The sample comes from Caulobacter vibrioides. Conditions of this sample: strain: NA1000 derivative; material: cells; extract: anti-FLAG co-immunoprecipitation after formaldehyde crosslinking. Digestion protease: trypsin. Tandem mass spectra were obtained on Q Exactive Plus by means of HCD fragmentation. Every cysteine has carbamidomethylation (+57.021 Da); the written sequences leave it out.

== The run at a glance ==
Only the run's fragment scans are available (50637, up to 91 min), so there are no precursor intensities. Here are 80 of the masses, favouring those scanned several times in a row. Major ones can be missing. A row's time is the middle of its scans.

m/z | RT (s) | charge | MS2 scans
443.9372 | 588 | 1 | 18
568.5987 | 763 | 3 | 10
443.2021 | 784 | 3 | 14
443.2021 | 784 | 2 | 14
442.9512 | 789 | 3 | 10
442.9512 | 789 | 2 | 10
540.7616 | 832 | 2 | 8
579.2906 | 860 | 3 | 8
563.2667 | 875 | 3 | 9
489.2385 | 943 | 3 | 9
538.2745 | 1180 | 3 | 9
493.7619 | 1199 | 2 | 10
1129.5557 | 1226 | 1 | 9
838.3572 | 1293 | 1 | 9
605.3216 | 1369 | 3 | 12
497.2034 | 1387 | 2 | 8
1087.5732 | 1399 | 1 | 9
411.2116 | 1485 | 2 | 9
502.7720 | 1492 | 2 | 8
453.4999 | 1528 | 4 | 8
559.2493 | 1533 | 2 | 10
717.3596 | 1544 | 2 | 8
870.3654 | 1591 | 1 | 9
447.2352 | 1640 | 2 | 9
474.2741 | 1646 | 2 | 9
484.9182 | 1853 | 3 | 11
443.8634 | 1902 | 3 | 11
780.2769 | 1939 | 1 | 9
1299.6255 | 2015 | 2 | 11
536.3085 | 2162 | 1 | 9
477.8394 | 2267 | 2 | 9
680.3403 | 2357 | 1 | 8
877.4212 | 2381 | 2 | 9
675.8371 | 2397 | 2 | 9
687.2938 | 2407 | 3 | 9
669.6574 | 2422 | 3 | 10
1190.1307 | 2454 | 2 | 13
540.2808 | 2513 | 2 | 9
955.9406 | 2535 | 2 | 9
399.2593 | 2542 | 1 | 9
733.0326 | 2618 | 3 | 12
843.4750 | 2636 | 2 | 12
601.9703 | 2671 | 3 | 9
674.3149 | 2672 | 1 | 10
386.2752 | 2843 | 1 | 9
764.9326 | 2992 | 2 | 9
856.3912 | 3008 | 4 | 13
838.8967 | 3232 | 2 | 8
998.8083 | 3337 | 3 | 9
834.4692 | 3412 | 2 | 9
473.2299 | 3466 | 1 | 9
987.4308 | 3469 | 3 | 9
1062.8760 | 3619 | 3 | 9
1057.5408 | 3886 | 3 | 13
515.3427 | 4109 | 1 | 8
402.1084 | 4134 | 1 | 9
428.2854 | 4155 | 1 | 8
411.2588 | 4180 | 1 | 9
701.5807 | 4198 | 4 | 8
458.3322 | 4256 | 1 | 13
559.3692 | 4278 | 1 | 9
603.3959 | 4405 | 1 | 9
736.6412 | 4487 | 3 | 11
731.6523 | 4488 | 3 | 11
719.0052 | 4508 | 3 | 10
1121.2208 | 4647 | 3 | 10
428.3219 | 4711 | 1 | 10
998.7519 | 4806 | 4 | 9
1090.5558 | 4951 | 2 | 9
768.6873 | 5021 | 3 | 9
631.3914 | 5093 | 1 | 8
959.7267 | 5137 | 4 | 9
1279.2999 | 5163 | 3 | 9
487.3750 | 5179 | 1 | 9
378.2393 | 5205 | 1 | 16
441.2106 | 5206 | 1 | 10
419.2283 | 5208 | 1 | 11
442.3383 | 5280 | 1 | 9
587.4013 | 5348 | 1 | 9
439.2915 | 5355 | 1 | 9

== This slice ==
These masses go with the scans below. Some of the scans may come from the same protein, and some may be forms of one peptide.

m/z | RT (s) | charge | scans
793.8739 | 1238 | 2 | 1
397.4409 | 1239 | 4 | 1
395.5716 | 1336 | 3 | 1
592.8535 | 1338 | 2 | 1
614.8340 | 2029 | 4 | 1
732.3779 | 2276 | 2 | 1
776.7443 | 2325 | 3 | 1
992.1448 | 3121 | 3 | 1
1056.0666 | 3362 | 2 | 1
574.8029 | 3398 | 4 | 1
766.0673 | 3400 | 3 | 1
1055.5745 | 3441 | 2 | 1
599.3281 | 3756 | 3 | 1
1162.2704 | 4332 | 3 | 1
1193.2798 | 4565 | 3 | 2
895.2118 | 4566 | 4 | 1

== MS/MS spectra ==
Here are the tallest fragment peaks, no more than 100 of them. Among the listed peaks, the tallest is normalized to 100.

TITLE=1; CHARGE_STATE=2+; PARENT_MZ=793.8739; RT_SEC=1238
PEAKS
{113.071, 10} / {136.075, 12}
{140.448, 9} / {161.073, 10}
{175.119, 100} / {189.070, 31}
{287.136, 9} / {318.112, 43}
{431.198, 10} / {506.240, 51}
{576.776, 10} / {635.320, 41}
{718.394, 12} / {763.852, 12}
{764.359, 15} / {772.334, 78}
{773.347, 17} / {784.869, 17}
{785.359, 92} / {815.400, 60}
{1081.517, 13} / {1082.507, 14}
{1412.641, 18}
Proposed peptide: GMEIIRDHEAMER
Confidence in the match: near certain
Protein: Carbamoyl phosphate synthase large chain (carB, Q9A4D6)
Peaks accounted for: a2 = 161.073, y1 = 175.119, b2 = 189.070, y2-17 = 287.136, b3 = 318.112, b4 = 431.198, y4 = 506.240, b10^2+ = 576.776, y10^2+ = 635.320, y6 = 772.334, parent-18^2+ = 784.869, parent-17^2+ = 785.359, b7 = 815.400, b9 = 1081.517, b12 = 1412.641

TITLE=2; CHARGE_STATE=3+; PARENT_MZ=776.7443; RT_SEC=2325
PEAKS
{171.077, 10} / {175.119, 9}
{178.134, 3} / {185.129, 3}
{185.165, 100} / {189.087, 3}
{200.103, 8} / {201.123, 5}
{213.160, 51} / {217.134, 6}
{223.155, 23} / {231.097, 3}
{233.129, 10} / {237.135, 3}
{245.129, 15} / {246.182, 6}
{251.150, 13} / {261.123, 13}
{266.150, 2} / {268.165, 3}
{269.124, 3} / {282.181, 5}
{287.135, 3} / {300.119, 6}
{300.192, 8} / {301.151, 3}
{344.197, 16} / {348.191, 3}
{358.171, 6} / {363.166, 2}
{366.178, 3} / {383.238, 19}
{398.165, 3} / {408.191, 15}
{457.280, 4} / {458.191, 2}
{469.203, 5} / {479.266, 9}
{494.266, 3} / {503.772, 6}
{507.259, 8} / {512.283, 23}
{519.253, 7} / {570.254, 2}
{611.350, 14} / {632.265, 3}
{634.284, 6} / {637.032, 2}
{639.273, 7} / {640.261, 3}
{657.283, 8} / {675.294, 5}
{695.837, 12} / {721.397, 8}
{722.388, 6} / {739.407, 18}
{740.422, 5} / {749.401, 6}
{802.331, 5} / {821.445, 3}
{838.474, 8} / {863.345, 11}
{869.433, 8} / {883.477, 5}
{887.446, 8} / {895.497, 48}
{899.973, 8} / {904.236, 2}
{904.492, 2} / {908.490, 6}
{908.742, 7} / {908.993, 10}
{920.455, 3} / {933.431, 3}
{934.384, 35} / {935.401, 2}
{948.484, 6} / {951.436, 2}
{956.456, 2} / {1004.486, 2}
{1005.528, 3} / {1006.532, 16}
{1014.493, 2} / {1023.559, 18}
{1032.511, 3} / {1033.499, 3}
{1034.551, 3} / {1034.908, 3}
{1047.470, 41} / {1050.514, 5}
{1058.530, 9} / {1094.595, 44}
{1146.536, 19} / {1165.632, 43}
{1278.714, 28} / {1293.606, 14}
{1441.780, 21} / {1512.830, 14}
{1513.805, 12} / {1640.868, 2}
Proposed peptide: VLSTEGTQAYLAAQGVQVEHVK
Confidence in the match: near certain
Protein: Carbamoyl phosphate synthase large chain (carB, Q9A4D6)
Peaks accounted for: int ST-18 = 171.077, int LA = 185.129, a2 = 185.165, int ST = 189.087, int QA = 200.103, int LS = 201.123, b2 = 213.160, int TE = 231.097, int HV = 237.135, y2 = 246.182, int GTQ-18 = 269.124, b3-18 = 282.181, int GTQ = 287.135, b3 = 300.192, int TQA = 301.151, int AYL = 348.191, int GTQA = 358.171, int QAY = 363.166, int VEH = 366.178, y3 = 383.238, y4-18 = 494.266, y9-17^2+ = 503.772, y4 = 512.283, y5 = 611.350, y13^2+ = 721.397, y6-17 = 722.388, y6 = 739.407, y7-17 = 821.445, y7 = 838.474, b9-18 = 869.433, b9 = 887.446, y8 = 895.497, y17^2+ = 899.973, y9-17 = 1006.532, y9 = 1023.559, b10-18 = 1032.511, b10 = 1050.514, y20^2+ = 1058.530, y10 = 1094.595, y11 = 1165.632, y12 = 1278.714, y13 = 1441.780, y14 = 1512.830, y15 = 1640.868
Likely also present: YPFVLANDDTQDR (2+), giving y1 = 175.119, b2 = 261.123, b3 = 408.191, b4 = 507.259, y4 = 519.253, y7 = 863.345, b8 = 920.455, y8 = 934.384, y9 = 1047.470, y10 = 1146.536, y11 = 1293.606

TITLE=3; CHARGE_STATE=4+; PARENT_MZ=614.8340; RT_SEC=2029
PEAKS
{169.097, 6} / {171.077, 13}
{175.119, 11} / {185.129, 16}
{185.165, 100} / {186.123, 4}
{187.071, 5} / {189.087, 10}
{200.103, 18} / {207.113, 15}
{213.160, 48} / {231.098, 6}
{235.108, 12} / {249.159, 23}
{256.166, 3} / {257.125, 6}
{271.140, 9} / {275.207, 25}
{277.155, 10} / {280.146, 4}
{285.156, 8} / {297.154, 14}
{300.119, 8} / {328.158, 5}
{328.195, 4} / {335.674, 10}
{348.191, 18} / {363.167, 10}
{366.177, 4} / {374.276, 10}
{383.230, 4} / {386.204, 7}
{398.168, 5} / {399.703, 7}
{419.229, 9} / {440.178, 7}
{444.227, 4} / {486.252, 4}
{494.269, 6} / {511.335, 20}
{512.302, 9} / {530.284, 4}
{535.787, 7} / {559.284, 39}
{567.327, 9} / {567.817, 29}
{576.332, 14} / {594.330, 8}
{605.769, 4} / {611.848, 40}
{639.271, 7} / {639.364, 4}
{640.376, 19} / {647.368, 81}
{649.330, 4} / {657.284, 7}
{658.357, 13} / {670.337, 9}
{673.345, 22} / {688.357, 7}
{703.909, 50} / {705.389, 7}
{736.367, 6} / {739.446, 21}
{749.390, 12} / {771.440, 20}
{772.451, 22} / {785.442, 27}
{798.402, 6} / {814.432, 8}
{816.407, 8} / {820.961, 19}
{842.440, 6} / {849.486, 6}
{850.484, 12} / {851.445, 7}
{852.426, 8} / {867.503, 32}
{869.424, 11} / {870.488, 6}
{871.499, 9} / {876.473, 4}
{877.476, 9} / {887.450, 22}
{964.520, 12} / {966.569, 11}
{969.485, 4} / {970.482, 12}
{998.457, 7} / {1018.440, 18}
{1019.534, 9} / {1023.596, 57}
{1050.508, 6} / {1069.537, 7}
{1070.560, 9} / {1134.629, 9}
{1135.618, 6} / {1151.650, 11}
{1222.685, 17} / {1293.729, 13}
Relative to scan 2, the neutral mass is about 128.10 Da heavier. Recurring here: scan 2's b2, b9 and b10. Moved by the same mass: scan 2's y2 to 374.276 (y3 here), y3 to 511.335 (y4 here), y4 to 640.376 (y5 here), y5 to 739.446 (y6 here), y6 to 867.503 (y7 here).
Proposed peptide: VLSTEGTQAYLAAQGVQVEHVKK
Confidence in the match: near certain
Protein: Carbamoyl phosphate synthase large chain (carB, Q9A4D6)
Peaks accounted for: int ST-18 = 171.077, int LA = 185.129, a2 = 185.165, int EG = 187.071, int ST = 189.087, int QA = 200.103, int AY-28 = 207.113, b2 = 213.160, int TE = 231.098, int AY = 235.108, int YL-28 = 249.159, int LAA = 256.166, int AQG = 257.125, int AAQ = 271.140, y2 = 275.207, int YL = 277.155, int QGV = 285.156, int AYL = 348.191, int QAY = 363.167, int VEH = 366.177, y3 = 374.276, b4-18 = 383.230, int AYLA = 419.229, int EHVK = 494.269, y4 = 511.335, y9^2+ = 512.302, b5 = 530.284, y10-18^2+ = 567.327, y10-17^2+ = 567.817, y10^2+ = 576.332, y11^2+ = 611.848, y5 = 640.376, y12^2+ = 647.368, b7-18 = 670.337, b7 = 688.357, y13^2+ = 703.909, y6 = 739.446, y14^2+ = 785.442, b8-18 = 798.402, b8 = 816.407, y15^2+ = 820.961, y7-18 = 849.486, y7-17 = 850.484, y7 = 867.503, b9-18 = 869.424, y16-17^2+ = 876.473, b9 = 887.450, y8 = 966.569, y19-18^2+ = 1019.534, y9 = 1023.596, b10 = 1050.508, y20-17^2+ = 1070.560, y10-17 = 1134.629, y10 = 1151.650, y11 = 1222.685, y12 = 1293.729

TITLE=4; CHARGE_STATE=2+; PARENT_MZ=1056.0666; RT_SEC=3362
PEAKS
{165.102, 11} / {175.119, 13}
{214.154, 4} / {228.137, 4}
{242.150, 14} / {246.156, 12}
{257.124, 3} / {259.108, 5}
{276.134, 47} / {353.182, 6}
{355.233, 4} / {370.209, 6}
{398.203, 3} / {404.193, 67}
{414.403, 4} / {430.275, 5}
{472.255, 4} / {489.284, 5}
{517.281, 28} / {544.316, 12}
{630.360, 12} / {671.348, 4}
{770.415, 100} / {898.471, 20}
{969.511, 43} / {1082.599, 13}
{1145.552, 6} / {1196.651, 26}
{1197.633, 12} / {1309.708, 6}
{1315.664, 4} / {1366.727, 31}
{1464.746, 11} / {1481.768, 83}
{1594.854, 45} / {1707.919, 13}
Proposed peptide: FQQLLN(+0.98)GLNIAQPENAIAR
Confidence in the match: near certain
Protein: Carbamoyl phosphate synthase large chain (carB, Q9A4D6)
Peaks accounted for: y1 = 175.119, int QL-28 = 214.154, int QL = 242.150, y2 = 246.156, int QQ = 257.124, b2-17 = 259.108, b2 = 276.134, int QLL = 355.233, int QQL = 370.209, b3 = 404.193, y4 = 430.275, a4 = 489.284, b4 = 517.281, y5 = 544.316, b5 = 630.360, y7 = 770.415, y8 = 898.471, y9 = 969.511, y10 = 1082.599, y11 = 1196.651, y12 = 1309.708, y13 = 1366.727, y14-17 = 1464.746, y14 = 1481.768, y15 = 1594.854, y16 = 1707.919

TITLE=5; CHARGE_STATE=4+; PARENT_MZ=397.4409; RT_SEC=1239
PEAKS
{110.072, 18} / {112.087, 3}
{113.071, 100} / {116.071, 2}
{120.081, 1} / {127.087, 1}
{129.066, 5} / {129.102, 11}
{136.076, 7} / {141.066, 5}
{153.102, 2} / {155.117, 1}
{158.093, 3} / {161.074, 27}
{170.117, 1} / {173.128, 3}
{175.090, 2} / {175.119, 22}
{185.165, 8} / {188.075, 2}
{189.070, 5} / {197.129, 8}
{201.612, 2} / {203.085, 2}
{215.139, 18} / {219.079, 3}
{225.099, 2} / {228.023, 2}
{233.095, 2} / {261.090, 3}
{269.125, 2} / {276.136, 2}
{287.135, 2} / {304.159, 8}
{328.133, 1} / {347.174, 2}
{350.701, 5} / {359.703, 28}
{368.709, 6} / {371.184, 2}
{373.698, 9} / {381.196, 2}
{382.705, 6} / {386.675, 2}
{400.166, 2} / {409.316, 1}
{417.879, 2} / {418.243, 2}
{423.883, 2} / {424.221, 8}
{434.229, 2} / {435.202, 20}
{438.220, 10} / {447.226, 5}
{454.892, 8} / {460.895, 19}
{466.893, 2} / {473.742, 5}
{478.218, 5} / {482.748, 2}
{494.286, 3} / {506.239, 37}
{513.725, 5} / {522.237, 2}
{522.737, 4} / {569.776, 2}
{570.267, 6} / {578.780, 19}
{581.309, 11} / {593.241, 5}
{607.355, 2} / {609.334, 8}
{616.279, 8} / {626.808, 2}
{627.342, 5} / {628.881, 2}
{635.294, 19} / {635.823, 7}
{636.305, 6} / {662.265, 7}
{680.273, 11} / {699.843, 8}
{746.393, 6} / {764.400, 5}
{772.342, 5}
The same neutral mass as scan 1, in a different charge state and at about the same time. Shared peaks include scan 1's b2, y1, y4 and y6.
Proposed peptide: GMEIIRDHEAMER
Confidence in the match: near certain
Protein: Carbamoyl phosphate synthase large chain (carB, Q9A4D6)
Peaks accounted for: imm H = 110.072, imm R-17 = 112.087, y1-17 = 158.093, a2 = 161.074, y1 = 175.119, b2 = 189.070, y2-17 = 287.135, y2 = 304.159, y6^2+ = 386.675, y10^3+ = 423.883, y3 = 435.202, y11^3+ = 466.893, y4 = 506.239, y8-17^2+ = 513.725, y8^2+ = 522.237, y9-18^2+ = 569.776, y9-17^2+ = 570.267, y9^2+ = 578.780, y10-17^2+ = 626.808, y11^2+ = 699.843, y6 = 772.342

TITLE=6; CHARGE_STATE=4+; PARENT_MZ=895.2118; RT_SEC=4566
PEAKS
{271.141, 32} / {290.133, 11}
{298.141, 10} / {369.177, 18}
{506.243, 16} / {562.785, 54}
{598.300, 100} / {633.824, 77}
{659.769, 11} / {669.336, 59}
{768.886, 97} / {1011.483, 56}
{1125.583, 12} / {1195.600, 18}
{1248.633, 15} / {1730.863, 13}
Proposed peptide: VPYYTTSAGALAAAQAIAGAPAEALDVRPLQSYAAE
Confidence in the match: toss-up
Protein: Carbamoyl phosphate synthase large chain (carB, Q9A4D6), if the peptide is right
Peaks accounted for: y3 = 290.133, b10 = 1011.483, b12 = 1195.600, y11 = 1248.633, y35-18^2+ = 1730.863

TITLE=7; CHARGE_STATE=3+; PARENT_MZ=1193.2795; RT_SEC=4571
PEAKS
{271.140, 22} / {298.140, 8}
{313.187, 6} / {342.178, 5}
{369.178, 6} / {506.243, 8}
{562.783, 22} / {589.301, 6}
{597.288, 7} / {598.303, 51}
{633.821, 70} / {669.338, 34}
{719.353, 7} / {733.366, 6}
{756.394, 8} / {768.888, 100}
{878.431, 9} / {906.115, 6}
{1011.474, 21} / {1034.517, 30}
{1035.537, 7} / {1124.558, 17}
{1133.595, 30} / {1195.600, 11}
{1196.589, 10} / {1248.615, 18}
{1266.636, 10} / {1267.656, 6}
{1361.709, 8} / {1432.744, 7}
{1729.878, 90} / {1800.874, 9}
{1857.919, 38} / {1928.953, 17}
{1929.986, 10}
Proposed peptide: VPYYTTSAGALAAAQAIAGAPAEALDVRPLQSYAAE
Confidence in the match: very likely
Protein: Carbamoyl phosphate synthase large chain (carB, Q9A4D6)
Peaks accounted for: int AAQ = 271.140, int PAE = 298.140, int QAI = 313.187, b3-18 = 342.178, int APAE = 369.178, int PLQSY = 589.301, int PAEALD = 597.288, y8 = 878.431, b10 = 1011.474, y9 = 1034.517, b11 = 1124.558, y10 = 1133.595, b12 = 1195.600, y11 = 1248.615, b13 = 1266.636, y12 = 1361.709, y13 = 1432.744, y16 = 1729.878, y18 = 1857.919, y19 = 1928.953

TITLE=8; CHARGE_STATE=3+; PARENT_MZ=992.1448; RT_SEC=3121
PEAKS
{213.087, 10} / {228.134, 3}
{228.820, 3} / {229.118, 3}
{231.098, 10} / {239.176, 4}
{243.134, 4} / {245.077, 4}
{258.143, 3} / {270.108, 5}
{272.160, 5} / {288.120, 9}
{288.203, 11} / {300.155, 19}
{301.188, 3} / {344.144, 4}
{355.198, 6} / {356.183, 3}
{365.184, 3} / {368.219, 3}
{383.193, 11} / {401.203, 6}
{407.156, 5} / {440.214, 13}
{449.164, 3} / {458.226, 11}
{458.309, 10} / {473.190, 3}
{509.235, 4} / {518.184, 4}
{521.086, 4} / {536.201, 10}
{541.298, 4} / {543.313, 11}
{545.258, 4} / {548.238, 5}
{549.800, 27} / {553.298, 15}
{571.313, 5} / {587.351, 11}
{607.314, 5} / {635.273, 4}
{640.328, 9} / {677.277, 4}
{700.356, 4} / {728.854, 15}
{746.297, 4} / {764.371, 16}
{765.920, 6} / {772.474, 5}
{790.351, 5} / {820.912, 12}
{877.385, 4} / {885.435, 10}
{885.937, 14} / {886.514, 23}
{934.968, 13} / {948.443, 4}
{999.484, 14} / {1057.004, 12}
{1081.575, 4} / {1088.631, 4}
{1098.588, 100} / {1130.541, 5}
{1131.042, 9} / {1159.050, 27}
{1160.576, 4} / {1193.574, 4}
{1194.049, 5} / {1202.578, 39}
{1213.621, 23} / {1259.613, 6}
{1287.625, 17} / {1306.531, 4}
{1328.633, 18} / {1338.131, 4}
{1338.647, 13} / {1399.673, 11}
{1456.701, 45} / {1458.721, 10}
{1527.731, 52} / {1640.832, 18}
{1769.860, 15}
Proposed peptide: GLETGLSGFDEVEIAGADDPDNGKEAVIR
Confidence in the match: near certain
Protein: Carbamoyl phosphate synthase large chain (carB, Q9A4D6)
Peaks accounted for: int DP = 213.087, int EV = 229.118, int ET = 231.098, int LE = 243.134, int DE = 245.077, int KE = 258.143, int ETG-18 = 270.108, a3 = 272.160, int ETG = 288.120, y2 = 288.203, b3 = 300.155, int DEV = 344.144, b4-18 = 383.193, b4 = 401.203, int SGFD = 407.156, b5-18 = 440.214, int GFDE = 449.164, b5 = 458.226, y4 = 458.309, int DEVE = 473.190, a6 = 543.313, y10^2+ = 549.800, b6-18 = 553.298, b6 = 571.313, y5 = 587.351, y11^2+ = 607.314, b7-18 = 640.328, y13^2+ = 700.356, y14^2+ = 728.854, y15^2+ = 764.371, y7 = 772.474, y16^2+ = 820.912, y17^2+ = 885.435, y17^2+ isotope = 885.937, y8 = 886.514, y18^2+ = 934.968, y19^2+ = 999.484, y20^2+ = 1057.004, y10-17 = 1081.575, y10 = 1098.588, y21^2+ = 1130.541, y21^2+ isotope = 1131.042, y22^2+ = 1159.050, y23-18^2+ = 1193.574, y23-17^2+ = 1194.049, y23^2+ = 1202.578, y11 = 1213.621, y25^2+ = 1287.625, y12 = 1328.633, y26^2+ = 1338.131, y13 = 1399.673, y14 = 1456.701, y15 = 1527.731, y16 = 1640.832, y17 = 1769.860

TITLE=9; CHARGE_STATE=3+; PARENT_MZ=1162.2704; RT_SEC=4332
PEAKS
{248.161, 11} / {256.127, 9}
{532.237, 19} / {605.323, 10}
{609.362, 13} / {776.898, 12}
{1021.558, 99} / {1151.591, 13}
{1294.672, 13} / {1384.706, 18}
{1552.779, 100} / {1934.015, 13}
Proposed peptide: LAVGYTLDELKNDITGGATPASFEPSIDYVVTK
Confidence in the match: toss-up
Protein: Carbamoyl phosphate synthase large chain (carB, Q9A4D6), if the peptide is right
Peaks accounted for: y2 = 248.161, int PAS = 256.127, b6 = 605.323, y5 = 609.362, y14^2+ = 776.898, y9 = 1021.558, y12 = 1384.706, y14 = 1552.779

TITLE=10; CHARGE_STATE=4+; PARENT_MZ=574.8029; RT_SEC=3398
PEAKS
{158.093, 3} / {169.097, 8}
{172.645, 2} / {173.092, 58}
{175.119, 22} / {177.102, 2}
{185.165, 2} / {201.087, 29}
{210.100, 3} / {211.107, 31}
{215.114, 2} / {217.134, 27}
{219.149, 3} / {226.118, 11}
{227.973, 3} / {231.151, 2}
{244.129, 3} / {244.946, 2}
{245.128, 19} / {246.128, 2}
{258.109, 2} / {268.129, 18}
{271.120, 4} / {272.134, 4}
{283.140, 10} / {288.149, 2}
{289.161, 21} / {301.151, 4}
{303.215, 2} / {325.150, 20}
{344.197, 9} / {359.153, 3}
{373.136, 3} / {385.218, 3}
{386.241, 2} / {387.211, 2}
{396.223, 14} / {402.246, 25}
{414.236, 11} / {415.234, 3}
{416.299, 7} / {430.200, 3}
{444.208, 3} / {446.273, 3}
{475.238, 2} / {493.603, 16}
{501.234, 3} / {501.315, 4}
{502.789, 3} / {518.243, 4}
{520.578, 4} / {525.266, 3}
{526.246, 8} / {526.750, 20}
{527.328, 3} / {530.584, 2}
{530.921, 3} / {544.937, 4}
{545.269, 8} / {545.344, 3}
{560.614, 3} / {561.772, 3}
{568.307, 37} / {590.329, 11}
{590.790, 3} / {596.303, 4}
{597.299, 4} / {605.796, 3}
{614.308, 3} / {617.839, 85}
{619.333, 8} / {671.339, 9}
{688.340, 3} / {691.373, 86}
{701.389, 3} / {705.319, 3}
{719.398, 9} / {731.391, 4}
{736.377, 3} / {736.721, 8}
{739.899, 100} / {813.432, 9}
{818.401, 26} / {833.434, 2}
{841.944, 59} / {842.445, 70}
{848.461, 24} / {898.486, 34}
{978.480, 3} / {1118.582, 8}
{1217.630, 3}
Proposed peptide: AEGDKIGFPFVMRPSYVLGGR
Confidence in the match: near certain
Protein: Carbamoyl phosphate synthase large chain (carB, Q9A4D6)
Peaks accounted for: y1-17 = 158.093, a2 = 173.092, y1 = 175.119, b2 = 201.087, y2-17 = 215.114, int FP-28 = 217.134, int DK = 244.129, int FP = 245.128, b3 = 258.109, y3-17 = 272.134, int MR = 288.149, y3 = 289.161, int GDK = 301.151, int PFV = 344.197, b4 = 373.136, y4-17 = 385.218, y4 = 402.246, int GDKI = 414.236, int IGFP = 415.234, int KIGF = 446.273, int PFVM = 475.238, y13^3+ = 493.603, b5 = 501.234, y5 = 501.315, y9^2+ = 502.789, y10^2+ = 568.307, b6-18 = 596.303, b6 = 614.308, y11^2+ = 617.839, b7 = 671.339, y12^2+ = 691.373, y13-17^2+ = 731.391, y13^2+ = 739.899, y14^2+ = 813.432, b8 = 818.401, y15-17^2+ = 833.434, y15^2+ = 841.944, y15^2+ isotope = 842.445, y8 = 848.461, y16^2+ = 898.486, y10-17 = 1118.582

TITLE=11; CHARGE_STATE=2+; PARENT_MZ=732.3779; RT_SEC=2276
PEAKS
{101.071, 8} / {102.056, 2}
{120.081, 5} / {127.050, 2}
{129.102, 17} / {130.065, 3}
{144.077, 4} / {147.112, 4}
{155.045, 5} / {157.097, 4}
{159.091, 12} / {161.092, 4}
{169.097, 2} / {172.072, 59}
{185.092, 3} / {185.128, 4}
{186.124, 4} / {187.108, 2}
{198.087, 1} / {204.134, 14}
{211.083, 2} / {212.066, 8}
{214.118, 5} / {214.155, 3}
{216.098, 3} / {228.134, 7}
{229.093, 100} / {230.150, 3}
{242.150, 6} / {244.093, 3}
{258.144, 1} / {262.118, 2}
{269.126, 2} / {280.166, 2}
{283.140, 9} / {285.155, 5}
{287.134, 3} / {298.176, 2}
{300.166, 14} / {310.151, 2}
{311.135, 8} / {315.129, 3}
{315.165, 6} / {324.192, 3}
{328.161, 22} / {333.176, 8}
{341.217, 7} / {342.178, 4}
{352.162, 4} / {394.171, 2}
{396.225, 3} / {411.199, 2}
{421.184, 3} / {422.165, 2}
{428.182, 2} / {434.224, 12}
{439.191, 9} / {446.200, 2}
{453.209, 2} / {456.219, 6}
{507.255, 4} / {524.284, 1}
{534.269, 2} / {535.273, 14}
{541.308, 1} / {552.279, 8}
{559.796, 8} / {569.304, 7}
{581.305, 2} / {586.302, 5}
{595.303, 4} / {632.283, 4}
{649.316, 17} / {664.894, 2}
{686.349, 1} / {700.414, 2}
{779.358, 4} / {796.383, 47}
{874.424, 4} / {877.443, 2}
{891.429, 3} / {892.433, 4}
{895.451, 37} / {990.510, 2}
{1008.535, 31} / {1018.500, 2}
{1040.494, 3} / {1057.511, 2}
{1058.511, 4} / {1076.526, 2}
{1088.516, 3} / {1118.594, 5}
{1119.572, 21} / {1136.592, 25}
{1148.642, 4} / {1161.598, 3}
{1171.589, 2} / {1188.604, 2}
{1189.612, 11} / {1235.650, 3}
Proposed peptide: NGGVQLVFNTTEGK
Confidence in the match: near certain
Protein: Carbamoyl phosphate synthase large chain (carB, Q9A4D6)
Peaks accounted for: imm Q = 101.071, imm E = 102.056, imm F = 120.081, y1-18 = 129.102, a2 = 144.077, y1 = 147.112, b2-17 = 155.045, int GV = 157.097, b2 = 172.072, y2-18 = 186.124, y2-17 = 187.108, int NT-18 = 198.087, y2 = 204.134, b3-18 = 211.083, b3-17 = 212.066, int GGV = 214.118, int QL-28 = 214.155, int NT = 216.098, int VQ = 228.134, b3 = 229.093, int QL = 242.150, int FN = 262.118, int GVQ = 285.155, a4 = 300.166, b4-18 = 310.151, b4-17 = 311.135, y3-18 = 315.165, b4 = 328.161, y3 = 333.176, int VQL = 341.217, int GGVQ = 342.178, y4 = 434.224, b5-17 = 439.191, b5 = 456.219, y5 = 535.273, a6 = 541.308, b6-17 = 552.279, y10-18^2+ = 559.796, b6 = 569.304, y6-17 = 632.283, y6 = 649.316, y7-17 = 779.358, y7 = 796.383, y8-18 = 877.443, y8 = 895.451, y9 = 1008.535, y10-17 = 1119.572, y10 = 1136.592

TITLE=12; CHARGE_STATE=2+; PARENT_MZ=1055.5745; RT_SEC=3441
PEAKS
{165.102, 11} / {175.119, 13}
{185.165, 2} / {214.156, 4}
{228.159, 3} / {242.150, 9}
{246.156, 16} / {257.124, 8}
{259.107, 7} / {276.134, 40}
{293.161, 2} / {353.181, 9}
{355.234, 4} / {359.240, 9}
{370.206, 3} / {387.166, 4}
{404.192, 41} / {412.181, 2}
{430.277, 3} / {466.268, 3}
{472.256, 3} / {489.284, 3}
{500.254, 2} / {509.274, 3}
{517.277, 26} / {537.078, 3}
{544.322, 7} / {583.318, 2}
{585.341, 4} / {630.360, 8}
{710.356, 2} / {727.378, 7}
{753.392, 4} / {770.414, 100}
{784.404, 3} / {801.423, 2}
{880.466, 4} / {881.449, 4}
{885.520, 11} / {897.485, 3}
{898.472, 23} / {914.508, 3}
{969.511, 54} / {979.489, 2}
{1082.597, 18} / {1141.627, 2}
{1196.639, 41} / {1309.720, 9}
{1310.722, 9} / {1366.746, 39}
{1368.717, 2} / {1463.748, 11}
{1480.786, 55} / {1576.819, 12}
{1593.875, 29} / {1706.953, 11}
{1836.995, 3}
Compared with scan 4, the neutral mass is about 0.98 Da lighter. Shared peaks include that scan's y5, y7, y8, y9, y10, y11, y12 and y13. Moved by the same mass: scan 4's y14 to 1480.786, y15 to 1593.875, y16 to 1706.953.
Proposed peptide: FQQLLNGLNIAQPENAIAR
Confidence in the match: near certain
Protein: Carbamoyl phosphate synthase large chain (carB, Q9A4D6)
Peaks accounted for: y1 = 175.119, int QL-28 = 214.156, int QL = 242.150, y2 = 246.156, int QQ = 257.124, b2-17 = 259.107, b2 = 276.134, int QLL = 355.234, y3 = 359.240, int QQL = 370.206, b3-17 = 387.166, b3 = 404.192, int PENA = 412.181, y4 = 430.277, a4 = 489.284, b4-17 = 500.254, b4 = 517.277, y5 = 544.322, b5 = 630.360, b6-17 = 727.378, y7-17 = 753.392, y7 = 770.414, b7-17 = 784.404, b7 = 801.423, y8-18 = 880.466, y8-17 = 881.449, b8-17 = 897.485, y8 = 898.472, b8 = 914.508, y9 = 969.511, y10 = 1082.597, b10 = 1141.627, y11 = 1196.639, y12 = 1309.720, y12 isotope = 1310.722, y13 = 1366.746, y14-17 = 1463.748, y14 = 1480.786, y15 = 1593.875, y16 = 1706.953

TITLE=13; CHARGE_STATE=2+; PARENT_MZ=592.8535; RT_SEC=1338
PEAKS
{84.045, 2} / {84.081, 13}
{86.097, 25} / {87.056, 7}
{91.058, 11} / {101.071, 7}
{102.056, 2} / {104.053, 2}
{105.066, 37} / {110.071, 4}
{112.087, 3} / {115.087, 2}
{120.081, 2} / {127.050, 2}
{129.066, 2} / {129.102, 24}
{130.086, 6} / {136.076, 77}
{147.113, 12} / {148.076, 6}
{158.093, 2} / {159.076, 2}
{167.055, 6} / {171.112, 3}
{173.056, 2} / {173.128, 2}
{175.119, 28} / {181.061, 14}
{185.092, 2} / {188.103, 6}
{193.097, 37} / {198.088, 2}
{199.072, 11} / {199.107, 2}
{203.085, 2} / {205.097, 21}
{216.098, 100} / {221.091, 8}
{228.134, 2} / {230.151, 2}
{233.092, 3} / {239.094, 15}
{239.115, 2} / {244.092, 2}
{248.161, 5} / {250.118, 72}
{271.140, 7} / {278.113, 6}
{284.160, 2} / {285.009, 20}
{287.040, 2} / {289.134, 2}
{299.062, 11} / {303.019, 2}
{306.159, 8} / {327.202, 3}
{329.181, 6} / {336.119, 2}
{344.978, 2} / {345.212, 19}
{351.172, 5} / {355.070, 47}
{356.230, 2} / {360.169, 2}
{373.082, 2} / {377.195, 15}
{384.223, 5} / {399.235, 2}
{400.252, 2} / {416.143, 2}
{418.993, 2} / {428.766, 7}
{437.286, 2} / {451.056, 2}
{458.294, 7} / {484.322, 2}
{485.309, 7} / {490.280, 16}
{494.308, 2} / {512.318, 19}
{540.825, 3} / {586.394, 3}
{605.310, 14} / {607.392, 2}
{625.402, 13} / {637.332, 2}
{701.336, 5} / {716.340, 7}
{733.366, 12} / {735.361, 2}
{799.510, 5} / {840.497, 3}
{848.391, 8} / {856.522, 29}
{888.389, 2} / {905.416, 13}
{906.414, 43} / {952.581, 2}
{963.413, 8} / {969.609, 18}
Proposed peptide: SQLGGGVKLPTK
Confidence in the match: near certain
Protein: Carbamoyl phosphate synthase large chain (carB, Q9A4D6)
Peaks accounted for: imm Q-17 = 84.045, imm K-17 = 84.081, imm L/I = 86.097, imm Q = 101.071, y1-18 = 129.102, y1-17 = 130.086, y1 = 147.113, a2 = 188.103, b2-18 = 198.088, b2-17 = 199.072, b2 = 216.098, int LGG = 228.134, y2-18 = 230.151, y2 = 248.161, int GGGV = 271.140, y3-18 = 327.202, b3 = 329.181, y3 = 345.212, y8^2+ = 400.252, y9^2+ = 428.766, y4 = 458.294, y10^2+ = 485.309, y11-17^2+ = 540.825, y5 = 586.394, y8 = 799.510, b9 = 840.497, y9 = 856.522, y10-17 = 952.581, y10 = 969.609

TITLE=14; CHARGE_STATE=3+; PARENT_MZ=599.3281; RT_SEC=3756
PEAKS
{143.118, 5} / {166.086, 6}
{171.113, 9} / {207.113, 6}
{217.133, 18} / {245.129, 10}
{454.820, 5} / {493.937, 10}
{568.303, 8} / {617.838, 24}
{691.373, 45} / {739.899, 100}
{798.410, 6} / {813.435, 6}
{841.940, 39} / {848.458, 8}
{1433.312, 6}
Compared with scan 10, the neutral mass is about 500.22 Da lighter. The peaks in common include scan 10's y8, y10^2+, y11^2+, y12^2+, y13^2+, y14^2+ and y15^2+.
Proposed peptide: IGFPFVMRPSYVLGGR
Confidence in the match: very likely
Protein: Carbamoyl phosphate synthase large chain (carB, Q9A4D6)
Peaks accounted for: a2 = 143.118, b2 = 171.113, int FP-28 = 217.133, int FP = 245.129, y10^2+ = 568.303, y11^2+ = 617.838, y12^2+ = 691.373, y13^2+ = 739.899, y14^2+ = 813.435, y15^2+ = 841.940, y8 = 848.458

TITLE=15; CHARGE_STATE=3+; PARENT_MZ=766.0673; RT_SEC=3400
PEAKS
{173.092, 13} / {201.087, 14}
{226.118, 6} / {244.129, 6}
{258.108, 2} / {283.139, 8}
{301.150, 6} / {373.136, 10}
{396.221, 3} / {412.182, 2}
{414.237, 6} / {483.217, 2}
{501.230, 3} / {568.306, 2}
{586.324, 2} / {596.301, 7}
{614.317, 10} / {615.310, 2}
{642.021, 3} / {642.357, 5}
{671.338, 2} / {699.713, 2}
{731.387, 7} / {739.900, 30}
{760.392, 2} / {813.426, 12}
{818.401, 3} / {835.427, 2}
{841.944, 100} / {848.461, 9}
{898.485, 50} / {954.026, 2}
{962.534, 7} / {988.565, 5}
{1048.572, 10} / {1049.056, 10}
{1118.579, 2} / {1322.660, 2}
Same neutral mass as scan 10, in a different charge state and at about the same time. Recurring here: scan 10's b7, b8, y8, y10^2+, y13^2+, y14^2+, y15^2+ and y16^2+.
Proposed peptide: AEGDKIGFPFVMRPSYVLGGR
Confidence in the match: very likely
Protein: Carbamoyl phosphate synthase large chain (carB, Q9A4D6)
Peaks accounted for: a2 = 173.092, b2 = 201.087, int DK = 244.129, b3 = 258.108, int GDK = 301.150, b4 = 373.136, int GDKI = 414.237, b5-18 = 483.217, b5 = 501.230, y10^2+ = 568.306, b6-18 = 596.301, b6 = 614.317, b7 = 671.338, y13-17^2+ = 731.387, y13^2+ = 739.900, parent-17^3+ = 760.392, y14^2+ = 813.426, b8 = 818.401, y15^2+ = 841.944, y8 = 848.461, y16^2+ = 898.485, y17-17^2+ = 954.026, y17^2+ = 962.534, y19^2+ = 1048.572, y10-17 = 1118.579

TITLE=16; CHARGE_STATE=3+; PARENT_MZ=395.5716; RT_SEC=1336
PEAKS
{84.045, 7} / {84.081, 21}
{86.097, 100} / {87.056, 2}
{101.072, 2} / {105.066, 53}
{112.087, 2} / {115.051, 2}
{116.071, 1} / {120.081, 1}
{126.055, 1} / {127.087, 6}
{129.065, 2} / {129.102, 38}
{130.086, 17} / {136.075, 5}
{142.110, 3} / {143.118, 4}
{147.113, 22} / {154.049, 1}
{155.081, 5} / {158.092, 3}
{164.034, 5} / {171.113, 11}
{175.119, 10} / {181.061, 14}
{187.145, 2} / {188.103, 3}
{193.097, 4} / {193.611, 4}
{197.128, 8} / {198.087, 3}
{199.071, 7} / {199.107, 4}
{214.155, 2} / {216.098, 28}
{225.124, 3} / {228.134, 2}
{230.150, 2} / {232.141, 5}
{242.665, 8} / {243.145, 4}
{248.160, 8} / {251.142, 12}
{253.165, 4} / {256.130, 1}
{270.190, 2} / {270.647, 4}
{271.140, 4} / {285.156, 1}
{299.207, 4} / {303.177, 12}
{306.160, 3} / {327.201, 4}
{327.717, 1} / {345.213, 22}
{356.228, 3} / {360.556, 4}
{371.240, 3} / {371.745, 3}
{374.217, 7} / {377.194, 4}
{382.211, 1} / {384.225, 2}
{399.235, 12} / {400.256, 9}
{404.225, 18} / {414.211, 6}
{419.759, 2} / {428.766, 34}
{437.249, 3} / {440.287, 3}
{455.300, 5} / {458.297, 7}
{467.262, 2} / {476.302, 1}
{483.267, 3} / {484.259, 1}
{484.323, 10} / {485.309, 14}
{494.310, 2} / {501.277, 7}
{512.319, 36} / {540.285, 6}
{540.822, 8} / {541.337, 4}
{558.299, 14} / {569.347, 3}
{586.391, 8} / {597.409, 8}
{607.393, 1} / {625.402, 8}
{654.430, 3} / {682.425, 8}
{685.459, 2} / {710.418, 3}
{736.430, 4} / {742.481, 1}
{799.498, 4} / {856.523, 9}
Same neutral mass as scan 13, at another charge and at about the same time. Shared peaks include scan 13's y3, y4, y5, y8, y8^2+, y9, y9^2+ and y10^2+.
Proposed peptide: SQLGGGVKLPTK
Confidence in the match: near certain
Protein: Carbamoyl phosphate synthase large chain (carB, Q9A4D6)
Peaks accounted for: imm Q-17 = 84.045, imm K-17 = 84.081, imm L/I = 86.097, imm Q = 101.072, y2-17^2+ = 116.071, y1-18 = 129.102, y1-17 = 130.086, y1 = 147.113, a2 = 188.103, b2-18 = 198.087, b2-17 = 199.071, b2 = 216.098, int LGG = 228.134, y2-18 = 230.150, y2 = 248.160, int GGGV = 271.140, int LGGG = 285.156, y3-18 = 327.201, y3 = 345.213, y7^2+ = 371.745, y8^2+ = 400.256, y9-18^2+ = 419.759, y9^2+ = 428.766, y4-18 = 440.287, y4 = 458.297, y10-18^2+ = 476.302, y10^2+ = 485.309, y11-17^2+ = 540.822, y5 = 586.391, y6 = 685.459, y7 = 742.481, y8 = 799.498, y9 = 856.523

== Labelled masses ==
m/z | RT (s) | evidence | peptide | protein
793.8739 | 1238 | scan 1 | GMEIIRDHEAMER | carB
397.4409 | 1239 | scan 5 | GMEIIRDHEAMER | carB
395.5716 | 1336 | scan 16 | SQLGGGVKLPTK | carB
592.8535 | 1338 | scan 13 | SQLGGGVKLPTK | carB
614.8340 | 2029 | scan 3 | VLSTEGTQAYLAAQGVQVEHVKK | carB
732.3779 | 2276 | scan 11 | NGGVQLVFNTTEGK | carB
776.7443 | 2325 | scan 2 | VLSTEGTQAYLAAQGVQVEHVK | carB
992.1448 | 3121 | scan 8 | GLETGLSGFDEVEIAGADDPDNGKEAVIR | carB
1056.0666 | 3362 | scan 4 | FQQLLN(+0.98)GLNIAQPENAIAR | carB
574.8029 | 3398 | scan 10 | AEGDKIGFPFVMRPSYVLGGR | carB
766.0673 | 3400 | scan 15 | AEGDKIGFPFVMRPSYVLGGR | carB
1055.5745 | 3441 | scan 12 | FQQLLNGLNIAQPENAIAR | carB
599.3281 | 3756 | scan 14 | IGFPFVMRPSYVLGGR | carB
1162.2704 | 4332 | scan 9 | LAVGYTLDELKNDITGGATPASFEPSIDYVVTK (uncertain) | carB, if the peptide is right
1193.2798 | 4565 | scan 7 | VPYYTTSAGALAAAQAIAGAPAEALDVRPLQSYAAE | carB
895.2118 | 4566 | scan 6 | VPYYTTSAGALAAAQAIAGAPAEALDVRPLQSYAAE (uncertain) | carB, if the peptide is right

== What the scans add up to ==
- Scans 1, 2, 3, 4, 5, 7, 8, 10, 11, 12, 13, 14, 15 and 16: 10 peptides of Carbamoyl phosphate synthase large chain (carB, Q9A4D6). These scans cover residues 401-429, 690-708, 715-748, 957-968, 997-1019, 1033-1046 and 1064-1099 of its 1099 residues. Scans 6 and 9 may belong here too.